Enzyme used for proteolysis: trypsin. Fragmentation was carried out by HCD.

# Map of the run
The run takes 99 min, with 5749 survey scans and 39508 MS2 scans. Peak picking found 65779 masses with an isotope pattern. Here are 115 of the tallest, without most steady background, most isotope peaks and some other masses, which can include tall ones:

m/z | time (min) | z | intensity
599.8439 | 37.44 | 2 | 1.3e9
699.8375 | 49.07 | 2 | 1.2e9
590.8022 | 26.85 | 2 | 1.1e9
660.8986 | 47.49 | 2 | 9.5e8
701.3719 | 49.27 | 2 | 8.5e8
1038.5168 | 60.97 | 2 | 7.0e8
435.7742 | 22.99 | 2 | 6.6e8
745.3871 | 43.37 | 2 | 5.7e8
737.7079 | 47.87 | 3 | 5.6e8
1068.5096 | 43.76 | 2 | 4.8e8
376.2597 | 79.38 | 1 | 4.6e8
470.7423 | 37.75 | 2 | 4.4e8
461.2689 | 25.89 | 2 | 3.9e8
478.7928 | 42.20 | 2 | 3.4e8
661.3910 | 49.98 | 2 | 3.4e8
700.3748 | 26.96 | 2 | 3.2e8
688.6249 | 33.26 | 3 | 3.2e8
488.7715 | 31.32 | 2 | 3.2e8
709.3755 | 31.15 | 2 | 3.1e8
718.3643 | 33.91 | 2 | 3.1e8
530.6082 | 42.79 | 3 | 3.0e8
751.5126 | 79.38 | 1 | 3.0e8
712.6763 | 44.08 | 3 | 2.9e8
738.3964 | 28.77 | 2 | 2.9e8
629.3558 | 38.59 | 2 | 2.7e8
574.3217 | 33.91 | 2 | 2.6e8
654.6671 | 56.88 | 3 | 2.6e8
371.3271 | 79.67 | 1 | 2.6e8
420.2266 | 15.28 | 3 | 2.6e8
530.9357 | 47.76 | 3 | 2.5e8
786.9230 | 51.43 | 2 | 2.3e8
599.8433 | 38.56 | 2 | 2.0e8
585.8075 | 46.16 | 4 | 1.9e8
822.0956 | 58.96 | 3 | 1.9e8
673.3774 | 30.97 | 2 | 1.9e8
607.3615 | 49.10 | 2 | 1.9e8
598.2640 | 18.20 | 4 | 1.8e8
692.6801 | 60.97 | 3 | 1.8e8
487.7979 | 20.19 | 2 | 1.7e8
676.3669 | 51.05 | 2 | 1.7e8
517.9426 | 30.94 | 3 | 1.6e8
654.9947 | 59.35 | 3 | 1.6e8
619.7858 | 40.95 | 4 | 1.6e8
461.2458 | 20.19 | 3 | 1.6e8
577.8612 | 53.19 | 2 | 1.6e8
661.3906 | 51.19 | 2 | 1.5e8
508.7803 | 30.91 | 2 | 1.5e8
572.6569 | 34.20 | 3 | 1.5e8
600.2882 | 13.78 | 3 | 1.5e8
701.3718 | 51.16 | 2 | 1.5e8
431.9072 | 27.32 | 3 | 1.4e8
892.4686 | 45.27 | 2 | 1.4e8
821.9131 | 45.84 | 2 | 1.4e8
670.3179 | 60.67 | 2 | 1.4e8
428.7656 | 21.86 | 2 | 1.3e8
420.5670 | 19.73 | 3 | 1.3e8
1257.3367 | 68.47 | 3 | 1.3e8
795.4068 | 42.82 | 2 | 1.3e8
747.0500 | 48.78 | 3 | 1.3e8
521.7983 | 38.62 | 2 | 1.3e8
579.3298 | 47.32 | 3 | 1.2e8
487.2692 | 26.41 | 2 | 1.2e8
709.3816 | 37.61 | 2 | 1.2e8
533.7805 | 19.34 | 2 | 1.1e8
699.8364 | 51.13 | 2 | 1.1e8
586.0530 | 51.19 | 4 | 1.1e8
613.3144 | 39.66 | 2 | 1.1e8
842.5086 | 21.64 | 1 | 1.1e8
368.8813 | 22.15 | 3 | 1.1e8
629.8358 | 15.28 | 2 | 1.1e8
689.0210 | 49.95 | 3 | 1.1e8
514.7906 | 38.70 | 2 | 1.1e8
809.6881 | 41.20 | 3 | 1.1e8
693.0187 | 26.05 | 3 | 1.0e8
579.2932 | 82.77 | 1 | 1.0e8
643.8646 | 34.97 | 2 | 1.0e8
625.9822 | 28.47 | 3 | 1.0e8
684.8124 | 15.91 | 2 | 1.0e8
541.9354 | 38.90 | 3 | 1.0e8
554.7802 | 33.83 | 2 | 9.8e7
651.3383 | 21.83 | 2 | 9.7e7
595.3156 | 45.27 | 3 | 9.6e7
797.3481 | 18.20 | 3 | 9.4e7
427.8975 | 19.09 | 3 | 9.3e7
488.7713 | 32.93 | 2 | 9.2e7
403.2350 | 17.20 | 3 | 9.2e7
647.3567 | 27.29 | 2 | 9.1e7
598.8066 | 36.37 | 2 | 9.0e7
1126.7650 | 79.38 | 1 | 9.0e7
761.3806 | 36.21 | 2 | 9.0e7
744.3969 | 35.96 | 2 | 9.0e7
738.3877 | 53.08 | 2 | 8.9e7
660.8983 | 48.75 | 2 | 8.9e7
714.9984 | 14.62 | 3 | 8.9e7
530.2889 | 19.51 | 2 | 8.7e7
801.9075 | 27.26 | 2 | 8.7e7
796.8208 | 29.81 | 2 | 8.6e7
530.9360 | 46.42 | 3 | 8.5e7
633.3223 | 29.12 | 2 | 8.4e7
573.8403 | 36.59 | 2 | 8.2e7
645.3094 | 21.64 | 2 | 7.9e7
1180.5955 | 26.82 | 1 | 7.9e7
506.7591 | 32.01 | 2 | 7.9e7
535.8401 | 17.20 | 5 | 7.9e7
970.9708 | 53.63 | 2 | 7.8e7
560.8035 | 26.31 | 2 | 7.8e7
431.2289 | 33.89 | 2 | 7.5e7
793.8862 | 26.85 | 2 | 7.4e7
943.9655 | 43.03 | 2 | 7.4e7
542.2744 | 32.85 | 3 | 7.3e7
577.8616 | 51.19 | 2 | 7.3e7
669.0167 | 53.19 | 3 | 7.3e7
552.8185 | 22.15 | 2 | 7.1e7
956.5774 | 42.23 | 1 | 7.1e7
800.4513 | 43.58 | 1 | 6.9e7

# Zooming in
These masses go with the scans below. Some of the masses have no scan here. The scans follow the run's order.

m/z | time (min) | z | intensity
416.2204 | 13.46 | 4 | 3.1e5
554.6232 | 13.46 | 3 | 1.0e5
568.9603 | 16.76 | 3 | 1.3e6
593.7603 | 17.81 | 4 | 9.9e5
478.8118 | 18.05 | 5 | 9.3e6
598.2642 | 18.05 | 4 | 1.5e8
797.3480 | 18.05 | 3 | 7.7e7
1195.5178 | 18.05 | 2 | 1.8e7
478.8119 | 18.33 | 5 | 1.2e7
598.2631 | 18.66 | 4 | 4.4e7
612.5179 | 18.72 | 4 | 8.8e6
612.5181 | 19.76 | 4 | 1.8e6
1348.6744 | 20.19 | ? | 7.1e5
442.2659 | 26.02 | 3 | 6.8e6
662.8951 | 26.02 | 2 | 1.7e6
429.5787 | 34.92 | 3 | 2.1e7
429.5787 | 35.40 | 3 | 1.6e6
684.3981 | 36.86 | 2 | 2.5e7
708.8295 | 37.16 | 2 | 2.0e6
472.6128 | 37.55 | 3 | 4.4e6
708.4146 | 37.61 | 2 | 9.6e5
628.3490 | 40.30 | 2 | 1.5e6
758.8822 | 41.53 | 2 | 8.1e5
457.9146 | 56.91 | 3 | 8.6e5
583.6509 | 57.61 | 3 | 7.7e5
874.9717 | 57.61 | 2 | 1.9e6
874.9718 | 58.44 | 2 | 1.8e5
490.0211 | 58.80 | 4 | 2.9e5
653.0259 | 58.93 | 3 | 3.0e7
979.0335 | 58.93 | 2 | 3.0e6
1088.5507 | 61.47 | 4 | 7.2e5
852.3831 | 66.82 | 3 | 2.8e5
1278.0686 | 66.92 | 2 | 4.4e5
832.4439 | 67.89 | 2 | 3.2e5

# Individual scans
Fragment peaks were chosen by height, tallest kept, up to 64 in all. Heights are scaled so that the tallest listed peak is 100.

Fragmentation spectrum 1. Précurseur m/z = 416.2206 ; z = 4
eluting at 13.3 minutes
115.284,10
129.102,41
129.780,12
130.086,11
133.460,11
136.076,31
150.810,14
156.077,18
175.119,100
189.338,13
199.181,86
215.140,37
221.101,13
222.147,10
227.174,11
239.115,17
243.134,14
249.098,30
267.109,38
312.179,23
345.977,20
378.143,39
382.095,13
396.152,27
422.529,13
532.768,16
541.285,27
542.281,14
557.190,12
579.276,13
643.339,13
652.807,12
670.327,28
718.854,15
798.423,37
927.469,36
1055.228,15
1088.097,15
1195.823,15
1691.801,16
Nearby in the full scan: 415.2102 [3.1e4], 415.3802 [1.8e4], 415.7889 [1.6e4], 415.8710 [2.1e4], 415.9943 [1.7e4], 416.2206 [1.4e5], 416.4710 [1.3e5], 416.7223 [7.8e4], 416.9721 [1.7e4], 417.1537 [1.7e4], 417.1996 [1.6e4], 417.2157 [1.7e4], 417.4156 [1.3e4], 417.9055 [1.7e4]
Rank 1: ILLEEHEKETQHR (99%)
Peak labels: 175.119 -> y1, 199.181 -> a2, 215.140 -> int LE-CO, 227.174 -> b2, 239.115 -> int EH-CO, 243.134 -> int LE, 249.098 -> int EH-H2O, 267.109 -> int EH, 312.179 -> y2, 378.143 -> int EEH-H2O, 396.152 -> int EEH, 532.768 -> y8^2, 541.285 -> y4, 652.807 -> y10-H2O^2, 670.327 -> y5, 798.423 -> y6, 927.469 -> y7

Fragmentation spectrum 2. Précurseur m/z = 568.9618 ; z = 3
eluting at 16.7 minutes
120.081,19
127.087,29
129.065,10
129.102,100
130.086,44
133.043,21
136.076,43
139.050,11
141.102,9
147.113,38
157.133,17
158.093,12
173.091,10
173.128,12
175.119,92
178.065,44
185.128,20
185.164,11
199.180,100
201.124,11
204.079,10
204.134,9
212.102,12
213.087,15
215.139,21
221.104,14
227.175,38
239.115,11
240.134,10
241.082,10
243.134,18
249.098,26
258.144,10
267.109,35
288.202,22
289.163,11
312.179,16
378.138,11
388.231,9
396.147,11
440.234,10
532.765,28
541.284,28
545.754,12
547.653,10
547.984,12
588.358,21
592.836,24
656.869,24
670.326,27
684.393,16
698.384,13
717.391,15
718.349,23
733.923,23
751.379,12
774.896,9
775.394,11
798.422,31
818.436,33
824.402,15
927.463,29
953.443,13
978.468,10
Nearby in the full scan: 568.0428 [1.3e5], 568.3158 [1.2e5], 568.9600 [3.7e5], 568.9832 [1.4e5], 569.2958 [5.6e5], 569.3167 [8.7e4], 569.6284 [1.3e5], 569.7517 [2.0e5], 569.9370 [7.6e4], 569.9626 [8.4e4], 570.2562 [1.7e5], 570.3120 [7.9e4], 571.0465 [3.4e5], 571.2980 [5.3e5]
Rank 1: no confident match

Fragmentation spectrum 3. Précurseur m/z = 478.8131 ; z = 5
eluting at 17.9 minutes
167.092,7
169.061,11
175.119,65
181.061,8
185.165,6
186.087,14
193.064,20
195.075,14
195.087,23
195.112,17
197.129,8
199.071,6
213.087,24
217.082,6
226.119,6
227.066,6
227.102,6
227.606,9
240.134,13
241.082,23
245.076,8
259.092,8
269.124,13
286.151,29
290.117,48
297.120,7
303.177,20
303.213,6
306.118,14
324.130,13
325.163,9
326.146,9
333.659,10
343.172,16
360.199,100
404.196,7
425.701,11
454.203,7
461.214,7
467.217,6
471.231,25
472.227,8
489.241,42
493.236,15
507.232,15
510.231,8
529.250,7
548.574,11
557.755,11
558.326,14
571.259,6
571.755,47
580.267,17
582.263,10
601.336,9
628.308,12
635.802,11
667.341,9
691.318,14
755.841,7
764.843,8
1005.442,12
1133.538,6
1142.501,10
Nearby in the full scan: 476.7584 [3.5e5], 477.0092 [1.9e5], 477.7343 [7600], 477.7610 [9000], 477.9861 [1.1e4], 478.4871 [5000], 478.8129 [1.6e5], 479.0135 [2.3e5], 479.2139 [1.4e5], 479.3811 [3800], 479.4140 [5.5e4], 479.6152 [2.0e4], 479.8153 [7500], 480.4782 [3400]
Rank 1: HGEWRPSYEKEEDEEEGQR (99%)
Peak labels: 167.092 -> a2, 175.119 -> y1, 186.087 -> int GQ, 195.087 -> b2, 217.082 -> int ED-CO, 227.066 -> int ED-H2O, 241.082 -> int EE-H2O, 245.076 -> int ED, 259.092 -> int EE, 286.151 -> y2-NH3, 303.177 -> y2, 306.118 -> b3-H2O, 324.130 -> b3, 333.659 -> b5^2, 343.172 -> y3-NH3, 360.199 -> y3, 425.701 -> b7^2, 467.217 -> b11^3, 471.231 -> y4-H2O, 472.227 -> int EWR, 489.241 -> y4, 507.232 -> b8^2, 510.231 -> b12^3, 529.250 -> int GEWR, 548.574 -> b13^3, 571.755 -> b9^2, 635.802 -> b10^2, 691.318 -> b11-H2O^2, 755.841 -> b12-H2O^2, 764.843 -> b12^2, 1142.501 -> b9

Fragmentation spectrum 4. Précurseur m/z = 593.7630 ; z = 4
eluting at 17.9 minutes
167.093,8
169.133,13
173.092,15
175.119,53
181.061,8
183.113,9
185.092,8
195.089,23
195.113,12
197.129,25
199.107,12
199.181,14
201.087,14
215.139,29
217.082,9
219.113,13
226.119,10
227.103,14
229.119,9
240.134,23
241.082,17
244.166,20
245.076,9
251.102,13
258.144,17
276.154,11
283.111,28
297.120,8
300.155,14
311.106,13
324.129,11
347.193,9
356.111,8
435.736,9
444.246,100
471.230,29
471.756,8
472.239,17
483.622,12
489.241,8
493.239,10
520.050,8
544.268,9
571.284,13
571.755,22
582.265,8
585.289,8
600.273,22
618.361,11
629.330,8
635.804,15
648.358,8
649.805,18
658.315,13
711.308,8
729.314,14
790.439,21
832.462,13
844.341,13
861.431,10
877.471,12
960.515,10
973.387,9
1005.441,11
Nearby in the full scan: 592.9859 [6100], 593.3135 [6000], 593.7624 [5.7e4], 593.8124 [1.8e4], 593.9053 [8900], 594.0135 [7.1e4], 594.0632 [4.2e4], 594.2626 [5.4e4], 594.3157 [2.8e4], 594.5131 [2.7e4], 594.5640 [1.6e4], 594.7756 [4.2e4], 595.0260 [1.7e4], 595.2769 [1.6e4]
Compared with scan 3, the neutral mass is about 18.01 Da lighter. The peaks in common include that scan's b2, b3, b9^2, b10^2, y1 and y4.
Rank 1: HGEWRPSYEKEEDEE(-18.01)EGQR (65%); HGEWRPSYEKEEDEEE(-18.01)GQR (20%)
Too few site-determining ions to place the modification firmly.
Peak labels under the best match: 167.093 -> a2, 175.119 -> y1, 195.089 -> b2, 324.129 -> b3, 356.111 -> int DEE(-18.01), 471.230 -> y4-H2O, 489.241 -> y4, 571.755 -> b9^2, 582.265 -> y5-H2O, 600.273 -> y5, 635.804 -> b10^2, 711.308 -> y6-H2O, 729.314 -> y6, 844.341 -> y7, 973.387 -> y8

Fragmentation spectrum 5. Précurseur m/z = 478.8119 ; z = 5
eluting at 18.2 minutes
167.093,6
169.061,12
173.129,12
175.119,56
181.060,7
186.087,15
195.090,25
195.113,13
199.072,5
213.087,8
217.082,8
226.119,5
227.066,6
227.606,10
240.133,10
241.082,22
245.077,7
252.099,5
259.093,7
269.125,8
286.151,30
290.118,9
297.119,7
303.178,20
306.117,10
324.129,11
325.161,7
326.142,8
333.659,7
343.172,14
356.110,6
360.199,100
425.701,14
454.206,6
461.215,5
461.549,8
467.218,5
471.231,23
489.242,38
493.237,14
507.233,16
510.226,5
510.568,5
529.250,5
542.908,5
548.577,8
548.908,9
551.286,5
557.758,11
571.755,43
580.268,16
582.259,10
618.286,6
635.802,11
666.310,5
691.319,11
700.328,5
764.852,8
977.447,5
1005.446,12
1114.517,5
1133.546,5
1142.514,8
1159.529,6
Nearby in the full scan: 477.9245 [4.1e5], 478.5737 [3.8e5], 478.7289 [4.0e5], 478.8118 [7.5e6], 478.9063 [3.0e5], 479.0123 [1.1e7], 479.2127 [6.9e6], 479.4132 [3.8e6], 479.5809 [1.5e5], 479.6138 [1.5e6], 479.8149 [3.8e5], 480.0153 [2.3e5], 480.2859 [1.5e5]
The same precursor as scan 3 and at about the same time. The peaks in common include that scan's b10^2, b11^3, b12^2, b13^3, y1, y2, y3 and y4.
Rank 1: HGEWRPSYEKEEDEEEGQR (99%)
Peak labels: 167.093 -> a2, 175.119 -> y1, 186.087 -> int GQ, 195.090 -> b2, 217.082 -> int ED-CO, 227.066 -> int ED-H2O, 241.082 -> int EE-H2O, 245.077 -> int ED, 259.093 -> int EE, 286.151 -> y2-NH3, 303.178 -> y2, 306.117 -> b3-H2O, 324.129 -> b3, 333.659 -> b5^2, 343.172 -> y3-NH3, 360.199 -> y3, 425.701 -> b7^2, 467.218 -> b11^3, 471.231 -> y4-H2O, 489.242 -> y4, 507.233 -> b8^2, 529.250 -> int GEWR, 548.577 -> b13^3, 548.908 -> b13^3+i, 571.755 -> b9^2, 618.286 -> y5, 635.802 -> b10^2, 666.310 -> b5, 691.319 -> b11-H2O^2, 700.328 -> b11^2, 764.852 -> b12^2, 1142.514 -> b9

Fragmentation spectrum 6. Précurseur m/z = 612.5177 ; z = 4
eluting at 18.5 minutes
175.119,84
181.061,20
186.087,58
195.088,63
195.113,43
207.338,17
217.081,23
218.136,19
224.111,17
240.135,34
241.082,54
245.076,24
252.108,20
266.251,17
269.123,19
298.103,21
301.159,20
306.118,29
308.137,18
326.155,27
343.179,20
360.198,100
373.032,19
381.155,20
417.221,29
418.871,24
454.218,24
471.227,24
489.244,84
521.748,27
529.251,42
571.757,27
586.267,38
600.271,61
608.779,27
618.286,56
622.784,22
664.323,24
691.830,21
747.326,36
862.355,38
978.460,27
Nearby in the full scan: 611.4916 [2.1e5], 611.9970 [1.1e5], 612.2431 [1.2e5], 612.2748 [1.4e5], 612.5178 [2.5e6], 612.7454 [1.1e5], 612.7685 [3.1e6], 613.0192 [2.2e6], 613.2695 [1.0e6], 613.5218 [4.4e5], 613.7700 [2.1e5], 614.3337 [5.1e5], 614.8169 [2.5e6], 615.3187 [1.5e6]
Rank 1: (+57.02)-HGEWRPSYEKEEDEEEGQR (30%); HGEWRPSYEK(+57.02)EEDEEEGQR (20%); H(+57.02)GEWRPSYEKEEDEEEGQR (20%); HGE(+57.02)WRPSYEKEEDEEEGQR (10%)
Too few site-determining ions to place the modification firmly.
Peak labels under the best match: 175.119 -> y1, 186.087 -> int GQ, 195.088 -> b1, 217.081 -> int ED-CO, 224.111 -> a2, 245.076 -> int ED, 252.108 -> b2, 343.179 -> y3-NH3, 360.198 -> y3, 381.155 -> b3, 454.218 -> b7^2, 471.227 -> y4-H2O, 489.244 -> y4, 529.251 -> int GEWR, 600.271 -> b9^2, 618.286 -> y5, 664.323 -> b10^2, 747.326 -> y6, 862.355 -> y7

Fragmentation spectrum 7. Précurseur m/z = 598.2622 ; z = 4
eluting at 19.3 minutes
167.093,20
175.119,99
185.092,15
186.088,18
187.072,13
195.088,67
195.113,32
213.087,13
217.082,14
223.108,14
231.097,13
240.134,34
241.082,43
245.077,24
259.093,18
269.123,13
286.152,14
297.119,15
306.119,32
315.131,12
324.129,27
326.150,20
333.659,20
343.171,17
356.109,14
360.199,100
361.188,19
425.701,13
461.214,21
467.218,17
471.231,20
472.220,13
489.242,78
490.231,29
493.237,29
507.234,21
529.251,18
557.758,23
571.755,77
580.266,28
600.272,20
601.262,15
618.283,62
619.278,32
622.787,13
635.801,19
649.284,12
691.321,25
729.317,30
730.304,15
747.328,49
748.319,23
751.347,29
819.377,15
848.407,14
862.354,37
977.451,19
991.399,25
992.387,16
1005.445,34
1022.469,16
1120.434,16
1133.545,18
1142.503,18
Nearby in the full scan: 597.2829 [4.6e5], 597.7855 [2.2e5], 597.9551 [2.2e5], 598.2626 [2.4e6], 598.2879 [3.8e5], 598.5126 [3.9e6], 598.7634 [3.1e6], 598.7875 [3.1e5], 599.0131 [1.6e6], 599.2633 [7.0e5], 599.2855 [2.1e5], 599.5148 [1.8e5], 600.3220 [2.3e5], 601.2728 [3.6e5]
Same neutral mass as scan 5, in a different charge state. Shared peaks include that scan's b9, b9^2, b10^2, b11^3, y1, y3, y4 and y5.
Rank 1: HGEWRPSYEKEEDEEEGQR (99%)
Peak labels: 167.093 -> a2, 175.119 -> y1, 185.092 -> int PS, 186.088 -> int GQ, 187.072 -> int GE, 195.088 -> b2, 217.082 -> int ED-CO, 231.097 -> int EE-CO, 241.082 -> int EE-H2O, 245.077 -> int ED, 259.093 -> int EE, 286.152 -> y2-NH3, 297.119 -> int EGQ-H2O, 306.119 -> b3-H2O, 315.131 -> int EGQ, 324.129 -> b3, 333.659 -> b5^2, 343.171 -> y3-NH3, 360.199 -> y3, 425.701 -> b7^2, 467.218 -> b11^3, 471.231 -> y4-H2O, 472.220 -> y4-NH3, 489.242 -> y4, 507.234 -> b8^2, 529.251 -> int GEWR, 571.755 -> b9^2, 600.272 -> y5-H2O, 601.262 -> y5-NH3, 618.283 -> y5, 635.801 -> b10^2, 649.284 -> b5-NH3, 691.321 -> b11-H2O^2, 729.317 -> y6-H2O, 730.304 -> y6-NH3, 747.328 -> y6, 862.354 -> y7, 991.399 -> y8, 1120.434 -> y9, 1142.503 -> b9

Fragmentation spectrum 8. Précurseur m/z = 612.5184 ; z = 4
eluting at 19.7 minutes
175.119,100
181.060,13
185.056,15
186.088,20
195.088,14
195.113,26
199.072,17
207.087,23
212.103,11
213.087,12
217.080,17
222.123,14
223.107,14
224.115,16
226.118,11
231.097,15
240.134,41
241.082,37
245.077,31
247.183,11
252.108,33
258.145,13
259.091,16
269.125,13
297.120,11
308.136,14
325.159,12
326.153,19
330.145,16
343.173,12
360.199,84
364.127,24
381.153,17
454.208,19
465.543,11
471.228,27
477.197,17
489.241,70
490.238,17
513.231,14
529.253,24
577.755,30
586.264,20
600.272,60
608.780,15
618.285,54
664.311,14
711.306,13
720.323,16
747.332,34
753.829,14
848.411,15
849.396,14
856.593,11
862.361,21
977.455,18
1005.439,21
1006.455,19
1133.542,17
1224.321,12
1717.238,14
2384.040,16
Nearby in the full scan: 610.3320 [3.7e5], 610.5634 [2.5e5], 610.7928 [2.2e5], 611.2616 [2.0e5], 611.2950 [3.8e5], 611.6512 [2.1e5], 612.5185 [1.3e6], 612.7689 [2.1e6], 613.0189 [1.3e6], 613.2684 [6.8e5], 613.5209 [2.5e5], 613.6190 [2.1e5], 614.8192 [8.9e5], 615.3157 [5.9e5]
Relative to scan 3, the neutral mass is about 57.02 Da heavier. The peaks in common include that scan's y1, y3 and y4. Moved by the same mass, divided by the ion's charge: that scan's b2 to 252.108, b3 to 381.153, b7^2 to 454.208, b9^2 to 600.272, b10^2 to 664.311.
Rank 1: (+57.02)-HGEWRPSYEKEEDEEEGQR (65%); H(+57.02)GEWRPSYEKEEDEEEGQR (20%)
Too few site-determining ions to place the modification firmly.
Peak labels under the best match: 175.119 -> y1, 186.088 -> int GQ, 195.088 -> b1, 217.080 -> int ED-CO, 224.115 -> a2, 231.097 -> int EE-CO, 240.134 -> int EK-H2O, 241.082 -> int EE-H2O, 245.077 -> int ED, 252.108 -> b2, 258.145 -> int EK, 259.091 -> int EE, 343.173 -> y3-NH3, 360.199 -> y3, 381.153 -> b3, 454.208 -> b7^2, 471.228 -> y4-H2O, 477.197 -> int PSYE, 489.241 -> y4, 529.253 -> int GEWR, 600.272 -> b9^2, 618.285 -> y5, 664.311 -> b10^2, 720.323 -> b11-NH3^2, 747.332 -> y6, 862.361 -> y7

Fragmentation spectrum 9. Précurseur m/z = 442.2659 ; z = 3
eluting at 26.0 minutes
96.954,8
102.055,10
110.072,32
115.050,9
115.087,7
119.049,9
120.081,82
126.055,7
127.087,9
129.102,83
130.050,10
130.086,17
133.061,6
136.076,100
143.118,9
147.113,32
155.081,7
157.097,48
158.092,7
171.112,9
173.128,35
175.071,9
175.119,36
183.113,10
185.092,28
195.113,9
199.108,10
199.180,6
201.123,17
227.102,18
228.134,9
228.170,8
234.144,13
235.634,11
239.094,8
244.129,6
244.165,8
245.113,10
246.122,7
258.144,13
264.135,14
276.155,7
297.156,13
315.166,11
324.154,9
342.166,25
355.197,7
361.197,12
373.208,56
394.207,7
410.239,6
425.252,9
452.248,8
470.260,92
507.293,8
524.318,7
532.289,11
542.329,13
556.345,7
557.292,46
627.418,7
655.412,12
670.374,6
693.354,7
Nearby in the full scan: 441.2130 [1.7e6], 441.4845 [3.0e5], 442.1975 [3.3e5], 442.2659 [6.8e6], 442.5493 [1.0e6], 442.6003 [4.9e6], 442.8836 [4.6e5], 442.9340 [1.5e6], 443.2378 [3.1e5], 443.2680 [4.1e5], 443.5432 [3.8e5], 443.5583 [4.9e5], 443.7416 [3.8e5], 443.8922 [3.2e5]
Rank 1: VKGGLSIISPPEK (99%)
Peak labels: 102.055 -> immonium E, 129.102 -> y1-H2O, 130.086 -> y1-NH3, 147.113 -> y1, 228.134 -> int GGL, 228.170 -> b2, 235.634 -> y4^2, 258.144 -> y2-H2O, 276.155 -> y2, 315.166 -> int GGLS, 324.154 -> int PPE, 355.197 -> y3-H2O, 373.208 -> y3, 452.248 -> y4-H2O, 470.260 -> y4, 524.318 -> b6-H2O, 542.329 -> b6, 557.292 -> y5, 627.418 -> a7, 655.412 -> b7, 670.374 -> y6

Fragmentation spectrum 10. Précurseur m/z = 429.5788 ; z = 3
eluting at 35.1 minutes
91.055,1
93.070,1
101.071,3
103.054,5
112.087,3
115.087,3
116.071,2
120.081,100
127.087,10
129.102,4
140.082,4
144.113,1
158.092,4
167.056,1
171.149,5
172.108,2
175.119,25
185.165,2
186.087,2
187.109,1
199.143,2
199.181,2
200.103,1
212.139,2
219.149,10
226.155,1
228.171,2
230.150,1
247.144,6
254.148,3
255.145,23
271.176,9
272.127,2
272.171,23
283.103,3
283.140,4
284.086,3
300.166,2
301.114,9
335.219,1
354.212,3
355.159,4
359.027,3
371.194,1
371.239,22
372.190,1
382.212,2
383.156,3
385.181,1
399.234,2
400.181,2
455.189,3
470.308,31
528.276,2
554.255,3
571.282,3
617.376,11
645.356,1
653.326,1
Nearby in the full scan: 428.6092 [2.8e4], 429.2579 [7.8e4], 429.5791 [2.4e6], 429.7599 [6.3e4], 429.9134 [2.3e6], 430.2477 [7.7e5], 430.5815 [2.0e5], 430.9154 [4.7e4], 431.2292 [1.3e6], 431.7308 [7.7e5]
Rank 1: VK(+43.01)QGDVFVVPR (55%); (+43.01)-VKQGDVFVVPR (30%)
Too few site-determining ions to place the modification firmly.
Peak labels under the best match: 101.071 -> immonium Q, 112.087 -> immonium R-NH3, 120.081 -> immonium F, 127.087 -> b2-H2O^2, 158.092 -> y1-NH3, 171.149 -> int VV-CO, 175.119 -> y1, 186.087 -> int QG, 199.143 -> int VV, 219.149 -> int VF-CO, 247.144 -> int VF, 254.148 -> b2-NH3, 255.145 -> y2-NH3, 271.176 -> b2, 272.171 -> y2, 300.166 -> int K(+43.01)Q, 301.114 -> int QGD, 354.212 -> y3-NH3, 371.239 -> y3, 399.234 -> b3, 400.181 -> int QGDV, 470.308 -> y4, 554.255 -> b5-NH3, 571.282 -> b5, 617.376 -> y5, 653.326 -> b6-NH3

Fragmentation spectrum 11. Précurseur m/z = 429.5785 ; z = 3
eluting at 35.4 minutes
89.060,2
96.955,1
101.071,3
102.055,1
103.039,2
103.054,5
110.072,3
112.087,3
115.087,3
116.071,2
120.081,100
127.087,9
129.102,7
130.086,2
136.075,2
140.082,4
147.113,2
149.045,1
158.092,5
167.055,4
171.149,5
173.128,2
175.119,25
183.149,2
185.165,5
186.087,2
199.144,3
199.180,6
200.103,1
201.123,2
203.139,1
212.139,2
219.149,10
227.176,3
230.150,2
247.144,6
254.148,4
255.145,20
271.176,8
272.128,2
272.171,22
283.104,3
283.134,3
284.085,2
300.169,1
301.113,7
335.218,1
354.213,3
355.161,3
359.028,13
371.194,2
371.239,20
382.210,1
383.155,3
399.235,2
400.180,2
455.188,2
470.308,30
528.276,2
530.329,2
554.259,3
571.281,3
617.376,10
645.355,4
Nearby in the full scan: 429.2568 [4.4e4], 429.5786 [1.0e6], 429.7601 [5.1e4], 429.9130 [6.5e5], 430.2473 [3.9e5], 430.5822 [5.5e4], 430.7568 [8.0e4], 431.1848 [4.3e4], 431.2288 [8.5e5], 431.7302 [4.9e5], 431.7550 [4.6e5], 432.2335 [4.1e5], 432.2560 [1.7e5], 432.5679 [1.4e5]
Rank 1: VK(+43.01)QGDVFVVPR (55%); (+43.01)-VKQGDVFVVPR (35%)
Too few site-determining ions to place the modification firmly.
Peak labels under the best match: 101.071 -> immonium Q, 112.087 -> immonium R-NH3, 120.081 -> immonium F, 127.087 -> b2-H2O^2, 158.092 -> y1-NH3, 171.149 -> int VV-CO, 175.119 -> y1, 186.087 -> int QG, 199.144 -> int VV, 219.149 -> int VF-CO, 247.144 -> int VF, 254.148 -> b2-NH3, 255.145 -> y2-NH3, 271.176 -> b2, 272.171 -> y2, 300.169 -> int K(+43.01)Q, 301.113 -> int QGD, 354.213 -> y3-NH3, 371.239 -> y3, 382.210 -> b3-NH3, 399.235 -> b3, 400.180 -> int QGDV, 470.308 -> y4, 554.259 -> b5-NH3, 571.281 -> b5, 617.376 -> y5

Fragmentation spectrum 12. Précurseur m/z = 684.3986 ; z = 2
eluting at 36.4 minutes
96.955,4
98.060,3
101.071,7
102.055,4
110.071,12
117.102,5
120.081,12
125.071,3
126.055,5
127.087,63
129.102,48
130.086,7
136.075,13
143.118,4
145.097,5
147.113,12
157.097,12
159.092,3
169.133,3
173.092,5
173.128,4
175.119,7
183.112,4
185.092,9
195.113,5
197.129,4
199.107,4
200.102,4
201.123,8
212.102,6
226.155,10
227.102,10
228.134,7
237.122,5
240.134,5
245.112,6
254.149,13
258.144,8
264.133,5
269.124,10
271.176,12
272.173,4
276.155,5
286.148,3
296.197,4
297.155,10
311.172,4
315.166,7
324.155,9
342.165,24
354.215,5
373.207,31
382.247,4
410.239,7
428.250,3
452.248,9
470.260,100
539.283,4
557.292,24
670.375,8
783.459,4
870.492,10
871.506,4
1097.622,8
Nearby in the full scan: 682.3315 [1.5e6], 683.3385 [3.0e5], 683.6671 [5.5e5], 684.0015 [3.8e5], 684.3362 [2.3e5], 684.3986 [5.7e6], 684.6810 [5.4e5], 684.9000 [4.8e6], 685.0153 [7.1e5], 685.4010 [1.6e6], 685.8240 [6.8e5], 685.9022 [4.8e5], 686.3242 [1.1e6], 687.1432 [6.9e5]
Relative to scan 9, the neutral mass is about 43.01 Da heavier. The peaks in common include that scan's y1, y2, y3, y4, y5 and y6. Shifted by that mass: scan 9's b2 to 271.176.
Rank 1: VK(+43.01)GGLSIISPPEK (55%); (+43.01)-VKGGLSIISPPEK (35%)
Too few site-determining ions to place the modification firmly.
Peak labels under the best match: 102.055 -> immonium E, 129.102 -> y1-H2O, 130.086 -> y1-NH3, 147.113 -> y1, 228.134 -> int GGL, 254.149 -> b2-NH3, 258.144 -> y2-H2O, 271.176 -> b2, 276.155 -> y2, 286.148 -> int K(+43.01)GG, 311.172 -> b3-NH3, 315.166 -> int GGLS, 324.155 -> int PPE, 373.207 -> y3, 452.248 -> y4-H2O, 470.260 -> y4, 539.283 -> y5-H2O, 557.292 -> y5, 670.375 -> y6, 783.459 -> y7, 870.492 -> y8, 1097.622 -> y11

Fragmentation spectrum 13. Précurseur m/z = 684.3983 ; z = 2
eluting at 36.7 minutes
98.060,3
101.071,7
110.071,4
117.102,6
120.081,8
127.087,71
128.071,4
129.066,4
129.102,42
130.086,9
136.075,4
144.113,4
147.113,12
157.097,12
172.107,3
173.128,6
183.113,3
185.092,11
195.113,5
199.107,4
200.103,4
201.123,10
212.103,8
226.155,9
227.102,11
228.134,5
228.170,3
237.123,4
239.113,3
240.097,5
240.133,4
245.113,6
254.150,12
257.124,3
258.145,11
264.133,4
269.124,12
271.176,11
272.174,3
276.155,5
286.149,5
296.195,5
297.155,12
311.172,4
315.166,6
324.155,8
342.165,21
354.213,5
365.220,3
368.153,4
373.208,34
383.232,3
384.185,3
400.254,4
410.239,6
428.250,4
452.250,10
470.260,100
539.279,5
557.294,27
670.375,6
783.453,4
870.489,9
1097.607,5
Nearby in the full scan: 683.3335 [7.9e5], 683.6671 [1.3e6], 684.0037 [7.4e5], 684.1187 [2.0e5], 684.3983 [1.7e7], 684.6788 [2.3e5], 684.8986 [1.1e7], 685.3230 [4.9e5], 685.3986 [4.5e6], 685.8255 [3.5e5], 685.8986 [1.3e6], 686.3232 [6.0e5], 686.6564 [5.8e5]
Compared with scan 9, this peptide measures about 43.01 Da heavier. The peaks in common include scan 9's y1, y2, y3, y4, y5 and y6. Moved by the same mass: scan 9's b2 to 271.176.
Rank 1: (+43.01)-VKGGLSIISPPEK (50%); VK(+43.01)GGLSIISPPEK (35%)
Too few site-determining ions to place the modification firmly.
Peak labels under the best match: 129.102 -> y1-H2O, 130.086 -> y1-NH3, 147.113 -> y1, 157.097 -> int SP-CO, 173.128 -> int LS-CO, 183.113 -> int LS-H2O, 185.092 -> int SP, 195.113 -> int PP, 199.107 -> int PE-CO, 201.123 -> int LS, 227.102 -> int PE, 228.134 -> int GGL, 254.150 -> b2-NH3, 258.145 -> y2-H2O, 271.176 -> b2, 276.155 -> y2, 311.172 -> b3-NH3, 315.166 -> int GGLS, 324.155 -> int PPE, 373.208 -> y3, 383.232 -> y7-H2O^2, 452.250 -> y4-H2O, 470.260 -> y4, 539.279 -> y5-H2O, 557.294 -> y5, 670.375 -> y6, 783.453 -> y7, 870.489 -> y8

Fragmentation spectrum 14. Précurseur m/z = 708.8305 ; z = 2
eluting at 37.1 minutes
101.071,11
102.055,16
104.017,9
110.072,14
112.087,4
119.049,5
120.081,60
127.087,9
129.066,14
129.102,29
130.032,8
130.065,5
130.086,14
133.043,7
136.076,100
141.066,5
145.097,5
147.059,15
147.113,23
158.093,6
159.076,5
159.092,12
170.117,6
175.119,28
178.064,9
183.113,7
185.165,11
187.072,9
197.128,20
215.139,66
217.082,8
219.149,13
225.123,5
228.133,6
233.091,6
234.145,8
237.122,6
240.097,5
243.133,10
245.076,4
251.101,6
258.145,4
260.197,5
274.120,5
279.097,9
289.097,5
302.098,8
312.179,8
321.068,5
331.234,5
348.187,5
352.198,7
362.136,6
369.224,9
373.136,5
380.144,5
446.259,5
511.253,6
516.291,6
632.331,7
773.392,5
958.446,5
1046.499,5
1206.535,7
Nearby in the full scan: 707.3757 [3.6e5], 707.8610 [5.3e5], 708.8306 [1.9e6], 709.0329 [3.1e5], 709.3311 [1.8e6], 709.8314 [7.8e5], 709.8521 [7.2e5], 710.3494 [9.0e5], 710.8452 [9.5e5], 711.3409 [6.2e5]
Rank 1: EIYDTYGEDALK (99%)
Peak labels: 102.055 -> a1, 129.102 -> y1-H2O, 130.086 -> y1-NH3, 136.076 -> immonium Y, 147.113 -> y1, 215.139 -> a2, 225.123 -> b2-H2O, 243.133 -> b2, 260.197 -> y2, 302.098 -> int GED, 331.234 -> y3, 362.136 -> int YDT-H2O, 373.136 -> int GEDA, 380.144 -> int YDT, 446.259 -> y4, 632.331 -> y6

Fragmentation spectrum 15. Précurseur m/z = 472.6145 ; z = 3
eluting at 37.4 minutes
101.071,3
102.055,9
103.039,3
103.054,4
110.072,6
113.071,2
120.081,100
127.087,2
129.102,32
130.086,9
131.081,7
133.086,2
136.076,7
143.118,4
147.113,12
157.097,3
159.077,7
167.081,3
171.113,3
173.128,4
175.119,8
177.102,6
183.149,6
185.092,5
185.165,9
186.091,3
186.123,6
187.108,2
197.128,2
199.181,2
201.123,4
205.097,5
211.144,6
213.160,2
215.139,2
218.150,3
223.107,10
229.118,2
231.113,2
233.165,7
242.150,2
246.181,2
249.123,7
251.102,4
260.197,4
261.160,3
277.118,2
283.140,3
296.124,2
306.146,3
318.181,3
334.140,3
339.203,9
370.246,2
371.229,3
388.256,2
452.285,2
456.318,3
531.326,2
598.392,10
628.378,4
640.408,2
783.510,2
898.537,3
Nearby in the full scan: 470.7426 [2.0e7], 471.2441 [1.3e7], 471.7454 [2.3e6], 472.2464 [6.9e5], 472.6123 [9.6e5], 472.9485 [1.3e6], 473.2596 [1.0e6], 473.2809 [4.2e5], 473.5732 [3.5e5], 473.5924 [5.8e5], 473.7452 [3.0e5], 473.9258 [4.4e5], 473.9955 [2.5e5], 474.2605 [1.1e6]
Rank 1: TGFLVDGKPIQLK (99%)
Peak labels: 101.071 -> immonium Q, 120.081 -> immonium F, 129.102 -> y1-H2O, 130.086 -> y1-NH3, 131.081 -> a2, 147.113 -> y1, 159.077 -> b2, 177.102 -> int GF-CO, 183.149 -> int PI-CO, 185.165 -> int LV-CO, 186.123 -> int GK, 205.097 -> int GF, 211.144 -> int PI, 213.160 -> int LV, 233.165 -> int FL-CO, 242.150 -> int IQ, 260.197 -> y2, 261.160 -> int FL, 306.146 -> b3, 318.181 -> int GFL, 339.203 -> int PIQ, 370.246 -> y3-H2O, 371.229 -> y3-NH3, 388.256 -> y3, 452.285 -> int PIQL, 598.392 -> y5, 783.510 -> y7, 898.537 -> y8

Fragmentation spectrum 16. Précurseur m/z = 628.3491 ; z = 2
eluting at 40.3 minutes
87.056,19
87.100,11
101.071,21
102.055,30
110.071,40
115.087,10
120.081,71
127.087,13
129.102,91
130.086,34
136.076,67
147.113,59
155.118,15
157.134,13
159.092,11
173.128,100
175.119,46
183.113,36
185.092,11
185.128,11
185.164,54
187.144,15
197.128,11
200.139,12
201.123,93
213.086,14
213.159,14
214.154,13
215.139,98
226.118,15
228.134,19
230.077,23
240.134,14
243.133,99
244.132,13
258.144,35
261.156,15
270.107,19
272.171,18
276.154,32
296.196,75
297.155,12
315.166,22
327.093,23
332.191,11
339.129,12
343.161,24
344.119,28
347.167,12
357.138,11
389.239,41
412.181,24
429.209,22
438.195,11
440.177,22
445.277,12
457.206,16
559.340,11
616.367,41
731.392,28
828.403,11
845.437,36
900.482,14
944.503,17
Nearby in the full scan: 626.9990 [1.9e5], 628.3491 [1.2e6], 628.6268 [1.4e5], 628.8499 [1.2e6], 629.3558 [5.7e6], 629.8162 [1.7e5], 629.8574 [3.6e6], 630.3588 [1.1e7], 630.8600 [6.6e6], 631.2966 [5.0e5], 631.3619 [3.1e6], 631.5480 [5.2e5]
Rank 1: LEIPDGSVLANK (99%)
Peak labels: 87.056 -> immonium N, 102.055 -> immonium E, 129.102 -> y1-H2O, 130.086 -> y1-NH3, 147.113 -> y1, 215.139 -> a2, 243.133 -> b2, 244.132 -> y2-NH3, 261.156 -> y2, 270.107 -> int PDG, 315.166 -> y3-NH3, 332.191 -> y3, 357.138 -> int PDGS, 445.277 -> y4, 900.482 -> y9

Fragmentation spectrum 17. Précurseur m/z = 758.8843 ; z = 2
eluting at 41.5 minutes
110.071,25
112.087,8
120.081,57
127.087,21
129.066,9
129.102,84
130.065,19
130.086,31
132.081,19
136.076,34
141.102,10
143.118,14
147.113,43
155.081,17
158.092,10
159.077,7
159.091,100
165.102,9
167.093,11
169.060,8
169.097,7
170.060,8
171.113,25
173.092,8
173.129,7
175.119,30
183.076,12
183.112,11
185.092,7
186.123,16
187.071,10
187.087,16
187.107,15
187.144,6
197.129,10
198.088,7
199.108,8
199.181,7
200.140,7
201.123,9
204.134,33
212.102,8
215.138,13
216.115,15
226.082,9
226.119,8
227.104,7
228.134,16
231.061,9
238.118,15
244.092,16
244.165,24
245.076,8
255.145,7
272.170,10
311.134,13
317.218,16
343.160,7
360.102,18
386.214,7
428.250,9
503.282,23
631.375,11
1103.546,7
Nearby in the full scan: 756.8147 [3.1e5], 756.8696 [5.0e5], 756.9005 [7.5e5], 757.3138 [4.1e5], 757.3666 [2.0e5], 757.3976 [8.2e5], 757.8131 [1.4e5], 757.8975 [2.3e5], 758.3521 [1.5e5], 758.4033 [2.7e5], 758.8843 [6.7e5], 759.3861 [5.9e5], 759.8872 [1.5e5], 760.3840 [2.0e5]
Rank 1: LGGWDDEIKGELGK (99%)
Peak labels: 129.102 -> y1-H2O, 130.086 -> y1-NH3, 143.118 -> a2, 147.113 -> y1, 159.091 -> immonium W, 171.113 -> b2, 186.123 -> y2-H2O, 187.107 -> y2-NH3, 200.140 -> a3, 204.134 -> y2, 228.134 -> b3, 317.218 -> y3, 360.102 -> int DDE, 428.250 -> y4-H2O, 503.282 -> y5, 631.375 -> y6

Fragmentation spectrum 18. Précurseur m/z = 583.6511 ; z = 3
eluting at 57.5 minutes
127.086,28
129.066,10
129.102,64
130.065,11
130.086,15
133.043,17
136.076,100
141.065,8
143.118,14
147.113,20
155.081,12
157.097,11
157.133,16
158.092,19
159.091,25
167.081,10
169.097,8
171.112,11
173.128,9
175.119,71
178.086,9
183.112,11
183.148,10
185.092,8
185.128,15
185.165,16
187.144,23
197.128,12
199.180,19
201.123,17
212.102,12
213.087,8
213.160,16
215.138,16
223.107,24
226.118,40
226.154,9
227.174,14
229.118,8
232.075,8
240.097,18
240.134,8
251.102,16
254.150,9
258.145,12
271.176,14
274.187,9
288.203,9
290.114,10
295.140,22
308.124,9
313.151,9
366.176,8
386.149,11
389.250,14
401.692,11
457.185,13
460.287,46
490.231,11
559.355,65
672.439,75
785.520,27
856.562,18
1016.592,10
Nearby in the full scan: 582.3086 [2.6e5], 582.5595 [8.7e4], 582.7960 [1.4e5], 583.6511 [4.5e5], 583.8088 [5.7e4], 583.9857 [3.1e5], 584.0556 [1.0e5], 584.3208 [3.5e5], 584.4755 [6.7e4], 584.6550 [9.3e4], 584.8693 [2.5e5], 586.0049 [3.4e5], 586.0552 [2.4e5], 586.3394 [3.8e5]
Rank 1: YSGLSPQC(+57.02)AIIVATIR (99%)
Peak labels: 133.043 -> immonium C(cam), 136.076 -> immonium Y, 143.118 -> int GL-CO, 157.097 -> int SP-CO, 157.133 -> int AI-CO, 158.092 -> y1-NH3, 167.081 -> int SP-H2O, 171.112 -> int GL, 173.128 -> int LS-CO, 175.119 -> y1, 183.112 -> int LS-H2O, 185.092 -> int SP, 185.128 -> int AI, 185.165 -> int IV-CO, 187.144 -> int TI-CO, 197.128 -> int TI-H2O, 199.180 -> int II-CO, 201.123 -> int LS, 213.160 -> int IV, 215.138 -> int TI, 223.107 -> a2, 226.118 -> int PQ, 227.174 -> int II, 232.075 -> int C(+57.02)A, 240.134 -> int SGL-H2O, 251.102 -> b2, 258.145 -> int SGL, 271.176 -> y2-NH3, 288.203 -> y2, 290.114 -> b3-H2O, 295.140 -> int SPQ-H2O, 308.124 -> b3, 313.151 -> int SPQ, 386.149 -> int PQC(+57.02), 389.250 -> y3, 457.185 -> int PQC(+57.02)A, 460.287 -> y4, 490.231 -> b5-H2O, 559.355 -> y5, 672.439 -> y6, 785.520 -> y7, 856.562 -> y8, 1016.592 -> y9

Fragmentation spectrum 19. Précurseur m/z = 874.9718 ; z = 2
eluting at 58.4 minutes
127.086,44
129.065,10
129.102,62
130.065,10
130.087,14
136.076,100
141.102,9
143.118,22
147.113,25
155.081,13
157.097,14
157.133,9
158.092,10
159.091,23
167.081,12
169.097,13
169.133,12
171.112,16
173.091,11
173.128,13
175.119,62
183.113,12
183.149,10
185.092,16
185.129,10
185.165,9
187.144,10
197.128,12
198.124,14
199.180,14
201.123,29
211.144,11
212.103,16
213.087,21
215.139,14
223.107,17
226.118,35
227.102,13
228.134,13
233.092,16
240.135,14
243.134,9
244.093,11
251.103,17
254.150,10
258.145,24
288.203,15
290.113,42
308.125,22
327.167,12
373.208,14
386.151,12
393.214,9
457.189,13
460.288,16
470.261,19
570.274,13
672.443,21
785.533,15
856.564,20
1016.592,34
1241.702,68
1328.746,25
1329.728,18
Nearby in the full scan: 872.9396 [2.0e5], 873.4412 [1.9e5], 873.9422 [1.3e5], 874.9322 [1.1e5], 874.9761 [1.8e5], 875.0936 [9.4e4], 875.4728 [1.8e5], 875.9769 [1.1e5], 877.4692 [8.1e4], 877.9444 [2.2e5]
The same neutral mass as scan 18, at another charge. Recurring here: that scan's b3, y1, y2, y4, y6, y7, y8 and y9.
Rank 1: YSGLSPQC(+57.02)AIIVATIR (99%)
Peak labels: 136.076 -> immonium Y, 158.092 -> y1-NH3, 175.119 -> y1, 223.107 -> a2, 233.092 -> b2-H2O, 240.135 -> int SGL-H2O, 251.103 -> b2, 258.145 -> int SGL, 288.203 -> y2, 290.113 -> b3-H2O, 308.125 -> b3, 386.151 -> int PQC(+57.02), 457.189 -> int PQC(+57.02)A, 460.288 -> y4, 570.274 -> int PQC(+57.02)AI, 672.443 -> y6, 785.533 -> y7, 856.564 -> y8, 1016.592 -> y9, 1241.702 -> y11, 1328.746 -> y12

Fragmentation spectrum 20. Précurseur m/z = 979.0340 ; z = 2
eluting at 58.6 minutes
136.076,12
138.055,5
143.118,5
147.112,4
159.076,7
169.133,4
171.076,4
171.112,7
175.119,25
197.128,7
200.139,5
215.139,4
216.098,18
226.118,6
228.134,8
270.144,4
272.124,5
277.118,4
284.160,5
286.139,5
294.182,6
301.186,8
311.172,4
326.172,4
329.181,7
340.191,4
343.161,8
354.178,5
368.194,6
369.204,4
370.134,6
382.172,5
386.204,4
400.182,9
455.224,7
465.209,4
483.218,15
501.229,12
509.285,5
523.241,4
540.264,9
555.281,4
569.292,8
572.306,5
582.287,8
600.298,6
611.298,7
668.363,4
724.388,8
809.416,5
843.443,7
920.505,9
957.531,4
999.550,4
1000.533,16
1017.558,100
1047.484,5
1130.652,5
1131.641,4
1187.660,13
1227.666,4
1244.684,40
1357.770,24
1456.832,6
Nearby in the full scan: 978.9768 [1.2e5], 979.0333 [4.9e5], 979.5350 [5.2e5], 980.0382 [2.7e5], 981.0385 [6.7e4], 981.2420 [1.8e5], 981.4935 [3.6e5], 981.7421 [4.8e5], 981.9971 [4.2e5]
Rank 1: TGGLGDVLGGLPPVLAGNGHR (99%)
Peak labels: 143.118 -> int GL-CO, 159.076 -> b2, 169.133 -> int PV-CO, 171.112 -> int GL, 175.119 -> y1, 197.128 -> int PV, 216.098 -> b3, 228.134 -> int GGL, 272.124 -> int GDV, 286.139 -> int LGD, 294.182 -> int PPV, 301.186 -> a4, 311.172 -> b4-H2O, 329.181 -> b4, 343.161 -> int GLGD, 368.194 -> b5-H2O, 386.204 -> b5, 483.218 -> b6-H2O, 501.229 -> b6, 509.285 -> y10^2, 523.241 -> y5-NH3, 540.264 -> y5, 572.306 -> a7, 582.287 -> b7-H2O, 600.298 -> b7, 611.298 -> y6, 724.388 -> y7, 809.416 -> b10-H2O, 920.505 -> y9, 1000.533 -> y10-NH3, 1017.558 -> y10, 1187.660 -> y12, 1227.666 -> y13-NH3, 1244.684 -> y13, 1357.770 -> y14, 1456.832 -> y15

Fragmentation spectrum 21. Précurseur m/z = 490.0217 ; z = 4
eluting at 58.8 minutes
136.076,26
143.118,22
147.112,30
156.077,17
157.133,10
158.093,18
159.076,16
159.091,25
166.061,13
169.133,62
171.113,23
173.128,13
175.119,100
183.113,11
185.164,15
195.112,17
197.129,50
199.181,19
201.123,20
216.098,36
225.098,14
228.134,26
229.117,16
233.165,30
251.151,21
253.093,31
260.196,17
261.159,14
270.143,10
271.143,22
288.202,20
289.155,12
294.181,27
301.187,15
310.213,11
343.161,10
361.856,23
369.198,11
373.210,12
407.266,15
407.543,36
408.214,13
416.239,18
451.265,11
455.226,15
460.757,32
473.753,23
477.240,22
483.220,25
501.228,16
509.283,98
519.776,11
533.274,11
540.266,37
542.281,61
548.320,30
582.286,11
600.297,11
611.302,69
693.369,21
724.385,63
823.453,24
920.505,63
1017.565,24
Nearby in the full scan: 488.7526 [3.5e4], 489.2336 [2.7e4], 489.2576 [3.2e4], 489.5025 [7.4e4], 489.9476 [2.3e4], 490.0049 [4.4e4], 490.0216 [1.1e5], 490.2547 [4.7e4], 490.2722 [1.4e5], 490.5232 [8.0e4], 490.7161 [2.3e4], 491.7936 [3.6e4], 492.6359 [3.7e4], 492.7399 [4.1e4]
Same neutral mass as scan 20, in a different charge state and at about the same time. Recurring here: that scan's b7, y1, y5, y6, y7, y9, y10 and y10^2.
Rank 1: TGGLGDVLGGLPPVLAGNGHR (99%)
Peak labels: 158.093 -> y1-NH3, 159.076 -> b2, 175.119 -> y1, 216.098 -> b3, 228.134 -> int GGL, 294.181 -> int PPV, 310.213 -> int PVL, 343.161 -> int GLGD, 369.198 -> y3, 407.266 -> int LPPV, 460.757 -> y9^2, 483.220 -> b6-H2O, 501.228 -> b6, 509.283 -> y10^2, 540.266 -> y5, 582.286 -> b7-H2O, 600.297 -> b7, 611.302 -> y6, 724.385 -> y7, 823.453 -> y8, 920.505 -> y9, 1017.565 -> y10

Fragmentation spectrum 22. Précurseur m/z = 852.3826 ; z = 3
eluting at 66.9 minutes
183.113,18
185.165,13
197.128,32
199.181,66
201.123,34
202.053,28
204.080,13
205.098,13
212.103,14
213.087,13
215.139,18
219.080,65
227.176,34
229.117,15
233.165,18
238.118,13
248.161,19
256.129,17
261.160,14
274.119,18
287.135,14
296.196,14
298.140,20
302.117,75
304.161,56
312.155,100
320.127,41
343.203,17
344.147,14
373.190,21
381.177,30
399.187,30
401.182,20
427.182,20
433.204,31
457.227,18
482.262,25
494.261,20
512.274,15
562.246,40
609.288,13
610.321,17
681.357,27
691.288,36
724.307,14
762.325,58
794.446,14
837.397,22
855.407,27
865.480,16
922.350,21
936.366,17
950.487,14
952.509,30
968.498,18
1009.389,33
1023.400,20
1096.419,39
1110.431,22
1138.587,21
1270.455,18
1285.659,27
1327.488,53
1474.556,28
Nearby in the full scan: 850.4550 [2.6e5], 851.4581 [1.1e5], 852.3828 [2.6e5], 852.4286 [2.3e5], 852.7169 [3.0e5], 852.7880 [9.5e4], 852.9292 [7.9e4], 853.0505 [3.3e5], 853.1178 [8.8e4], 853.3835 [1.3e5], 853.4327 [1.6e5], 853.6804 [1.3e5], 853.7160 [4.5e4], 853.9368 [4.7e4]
Rank 1: LLDDPVDSIIFGC(+71.04)SSC(+57.02)AEEEER (90%)
Peak labels: 199.181 -> a2, 227.176 -> b2, 287.135 -> y2-NH3, 304.161 -> y2, 312.155 -> int DPV, 344.147 -> int LDD, 399.187 -> int PVDS, 427.182 -> int DDPV, 433.204 -> y3, 457.227 -> b4, 512.274 -> int PVDSI, 562.246 -> y4, 691.288 -> y5, 762.325 -> y6, 837.397 -> b8-H2O, 855.407 -> b8, 922.350 -> y7, 950.487 -> b9-H2O, 968.498 -> b9, 1009.389 -> y8, 1096.419 -> y9, 1270.455 -> y10, 1285.659 -> b12, 1327.488 -> y11, 1474.556 -> y12

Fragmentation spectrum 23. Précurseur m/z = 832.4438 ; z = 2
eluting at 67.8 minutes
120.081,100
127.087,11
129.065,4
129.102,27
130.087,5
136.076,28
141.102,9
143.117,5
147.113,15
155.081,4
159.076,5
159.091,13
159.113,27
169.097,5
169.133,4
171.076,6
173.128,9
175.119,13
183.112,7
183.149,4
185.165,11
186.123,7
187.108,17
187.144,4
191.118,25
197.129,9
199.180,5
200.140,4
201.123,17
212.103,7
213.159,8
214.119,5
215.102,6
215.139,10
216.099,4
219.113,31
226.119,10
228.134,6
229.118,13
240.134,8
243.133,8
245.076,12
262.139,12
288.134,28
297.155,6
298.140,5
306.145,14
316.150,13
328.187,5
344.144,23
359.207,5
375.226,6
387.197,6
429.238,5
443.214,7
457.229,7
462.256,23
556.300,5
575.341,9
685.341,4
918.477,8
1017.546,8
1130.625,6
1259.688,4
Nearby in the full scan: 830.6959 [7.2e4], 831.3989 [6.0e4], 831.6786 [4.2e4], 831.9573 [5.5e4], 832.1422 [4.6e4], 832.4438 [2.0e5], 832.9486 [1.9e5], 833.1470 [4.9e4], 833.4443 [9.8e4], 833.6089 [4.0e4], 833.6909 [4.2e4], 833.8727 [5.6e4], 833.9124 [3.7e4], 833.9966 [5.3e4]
Rank 1: FASVEIVDEVISLDK (99%)
Peak labels: 120.081 -> immonium F, 129.102 -> y1-H2O, 130.087 -> y1-NH3, 147.113 -> y1, 159.076 -> int AS, 159.113 -> int SV-CO, 169.097 -> int SV-H2O, 173.128 -> int IS-CO, 183.112 -> int IS-H2O, 185.165 -> int IV-CO, 187.108 -> int SV, 191.118 -> a2, 201.123 -> int IS, 213.159 -> int IV, 215.102 -> int VD, 215.139 -> int EI-CO, 219.113 -> b2, 229.118 -> int VE, 243.133 -> int EI, 245.076 -> int DE, 262.139 -> y2, 288.134 -> b3-H2O, 298.140 -> int SVE-H2O, 306.145 -> b3, 316.150 -> int SVE, 328.187 -> int IVD, 344.144 -> int VDE, 375.226 -> y3, 443.214 -> int VDEV, 457.229 -> int EIVD, 462.256 -> y4, 575.341 -> y5, 918.477 -> y8, 1017.546 -> y9, 1130.625 -> y10

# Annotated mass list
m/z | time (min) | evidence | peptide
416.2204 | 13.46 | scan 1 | ILLEEHEKETQHR
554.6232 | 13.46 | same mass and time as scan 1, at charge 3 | ILLEEHEKETQHR
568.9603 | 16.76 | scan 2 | unassigned
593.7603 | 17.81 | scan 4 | HGEWRPSYEKEEDEE(-18.01)EGQR (site uncertain)
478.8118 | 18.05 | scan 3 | HGEWRPSYEKEEDEEEGQR
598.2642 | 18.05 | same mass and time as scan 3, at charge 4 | HGEWRPSYEKEEDEEEGQR
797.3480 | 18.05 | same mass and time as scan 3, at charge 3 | HGEWRPSYEKEEDEEEGQR
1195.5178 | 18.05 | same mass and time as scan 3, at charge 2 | HGEWRPSYEKEEDEEEGQR
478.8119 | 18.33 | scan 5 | HGEWRPSYEKEEDEEEGQR
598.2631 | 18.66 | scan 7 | HGEWRPSYEKEEDEEEGQR
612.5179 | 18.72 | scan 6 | (+57.02)-HGEWRPSYEKEEDEEEGQR (only a guess)
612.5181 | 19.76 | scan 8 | (+57.02)-HGEWRPSYEKEEDEEEGQR (site uncertain)
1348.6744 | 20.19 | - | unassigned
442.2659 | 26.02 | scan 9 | VKGGLSIISPPEK
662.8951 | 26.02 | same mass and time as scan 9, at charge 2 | VKGGLSIISPPEK
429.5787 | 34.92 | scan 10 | VK(+43.01)QGDVFVVPR (site uncertain)
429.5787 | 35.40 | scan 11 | VK(+43.01)QGDVFVVPR (site uncertain)
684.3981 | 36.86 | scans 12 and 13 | VK(+43.01)GGLSIISPPEK (site uncertain)
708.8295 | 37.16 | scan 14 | EIYDTYGEDALK
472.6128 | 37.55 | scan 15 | TGFLVDGKPIQLK
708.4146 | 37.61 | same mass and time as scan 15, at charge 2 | TGFLVDGKPIQLK
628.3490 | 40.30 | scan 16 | LEIPDGSVLANK
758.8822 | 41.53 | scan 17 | LGGWDDEIKGELGK
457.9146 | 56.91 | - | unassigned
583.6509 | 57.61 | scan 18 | YSGLSPQC(+57.02)AIIVATIR
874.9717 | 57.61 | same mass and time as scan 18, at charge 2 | YSGLSPQC(+57.02)AIIVATIR
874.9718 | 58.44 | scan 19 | YSGLSPQC(+57.02)AIIVATIR
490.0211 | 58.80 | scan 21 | TGGLGDVLGGLPPVLAGNGHR
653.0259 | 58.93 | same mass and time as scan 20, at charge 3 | TGGLGDVLGGLPPVLAGNGHR
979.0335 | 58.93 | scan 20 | TGGLGDVLGGLPPVLAGNGHR
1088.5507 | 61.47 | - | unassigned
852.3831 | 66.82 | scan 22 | LLDDPVDSIIFGC(+71.04)SSC(+57.02)AEEEER
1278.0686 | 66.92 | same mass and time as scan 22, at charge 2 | LLDDPVDSIIFGC(+71.04)SSC(+57.02)AEEEER
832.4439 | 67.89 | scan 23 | FASVEIVDEVISLDK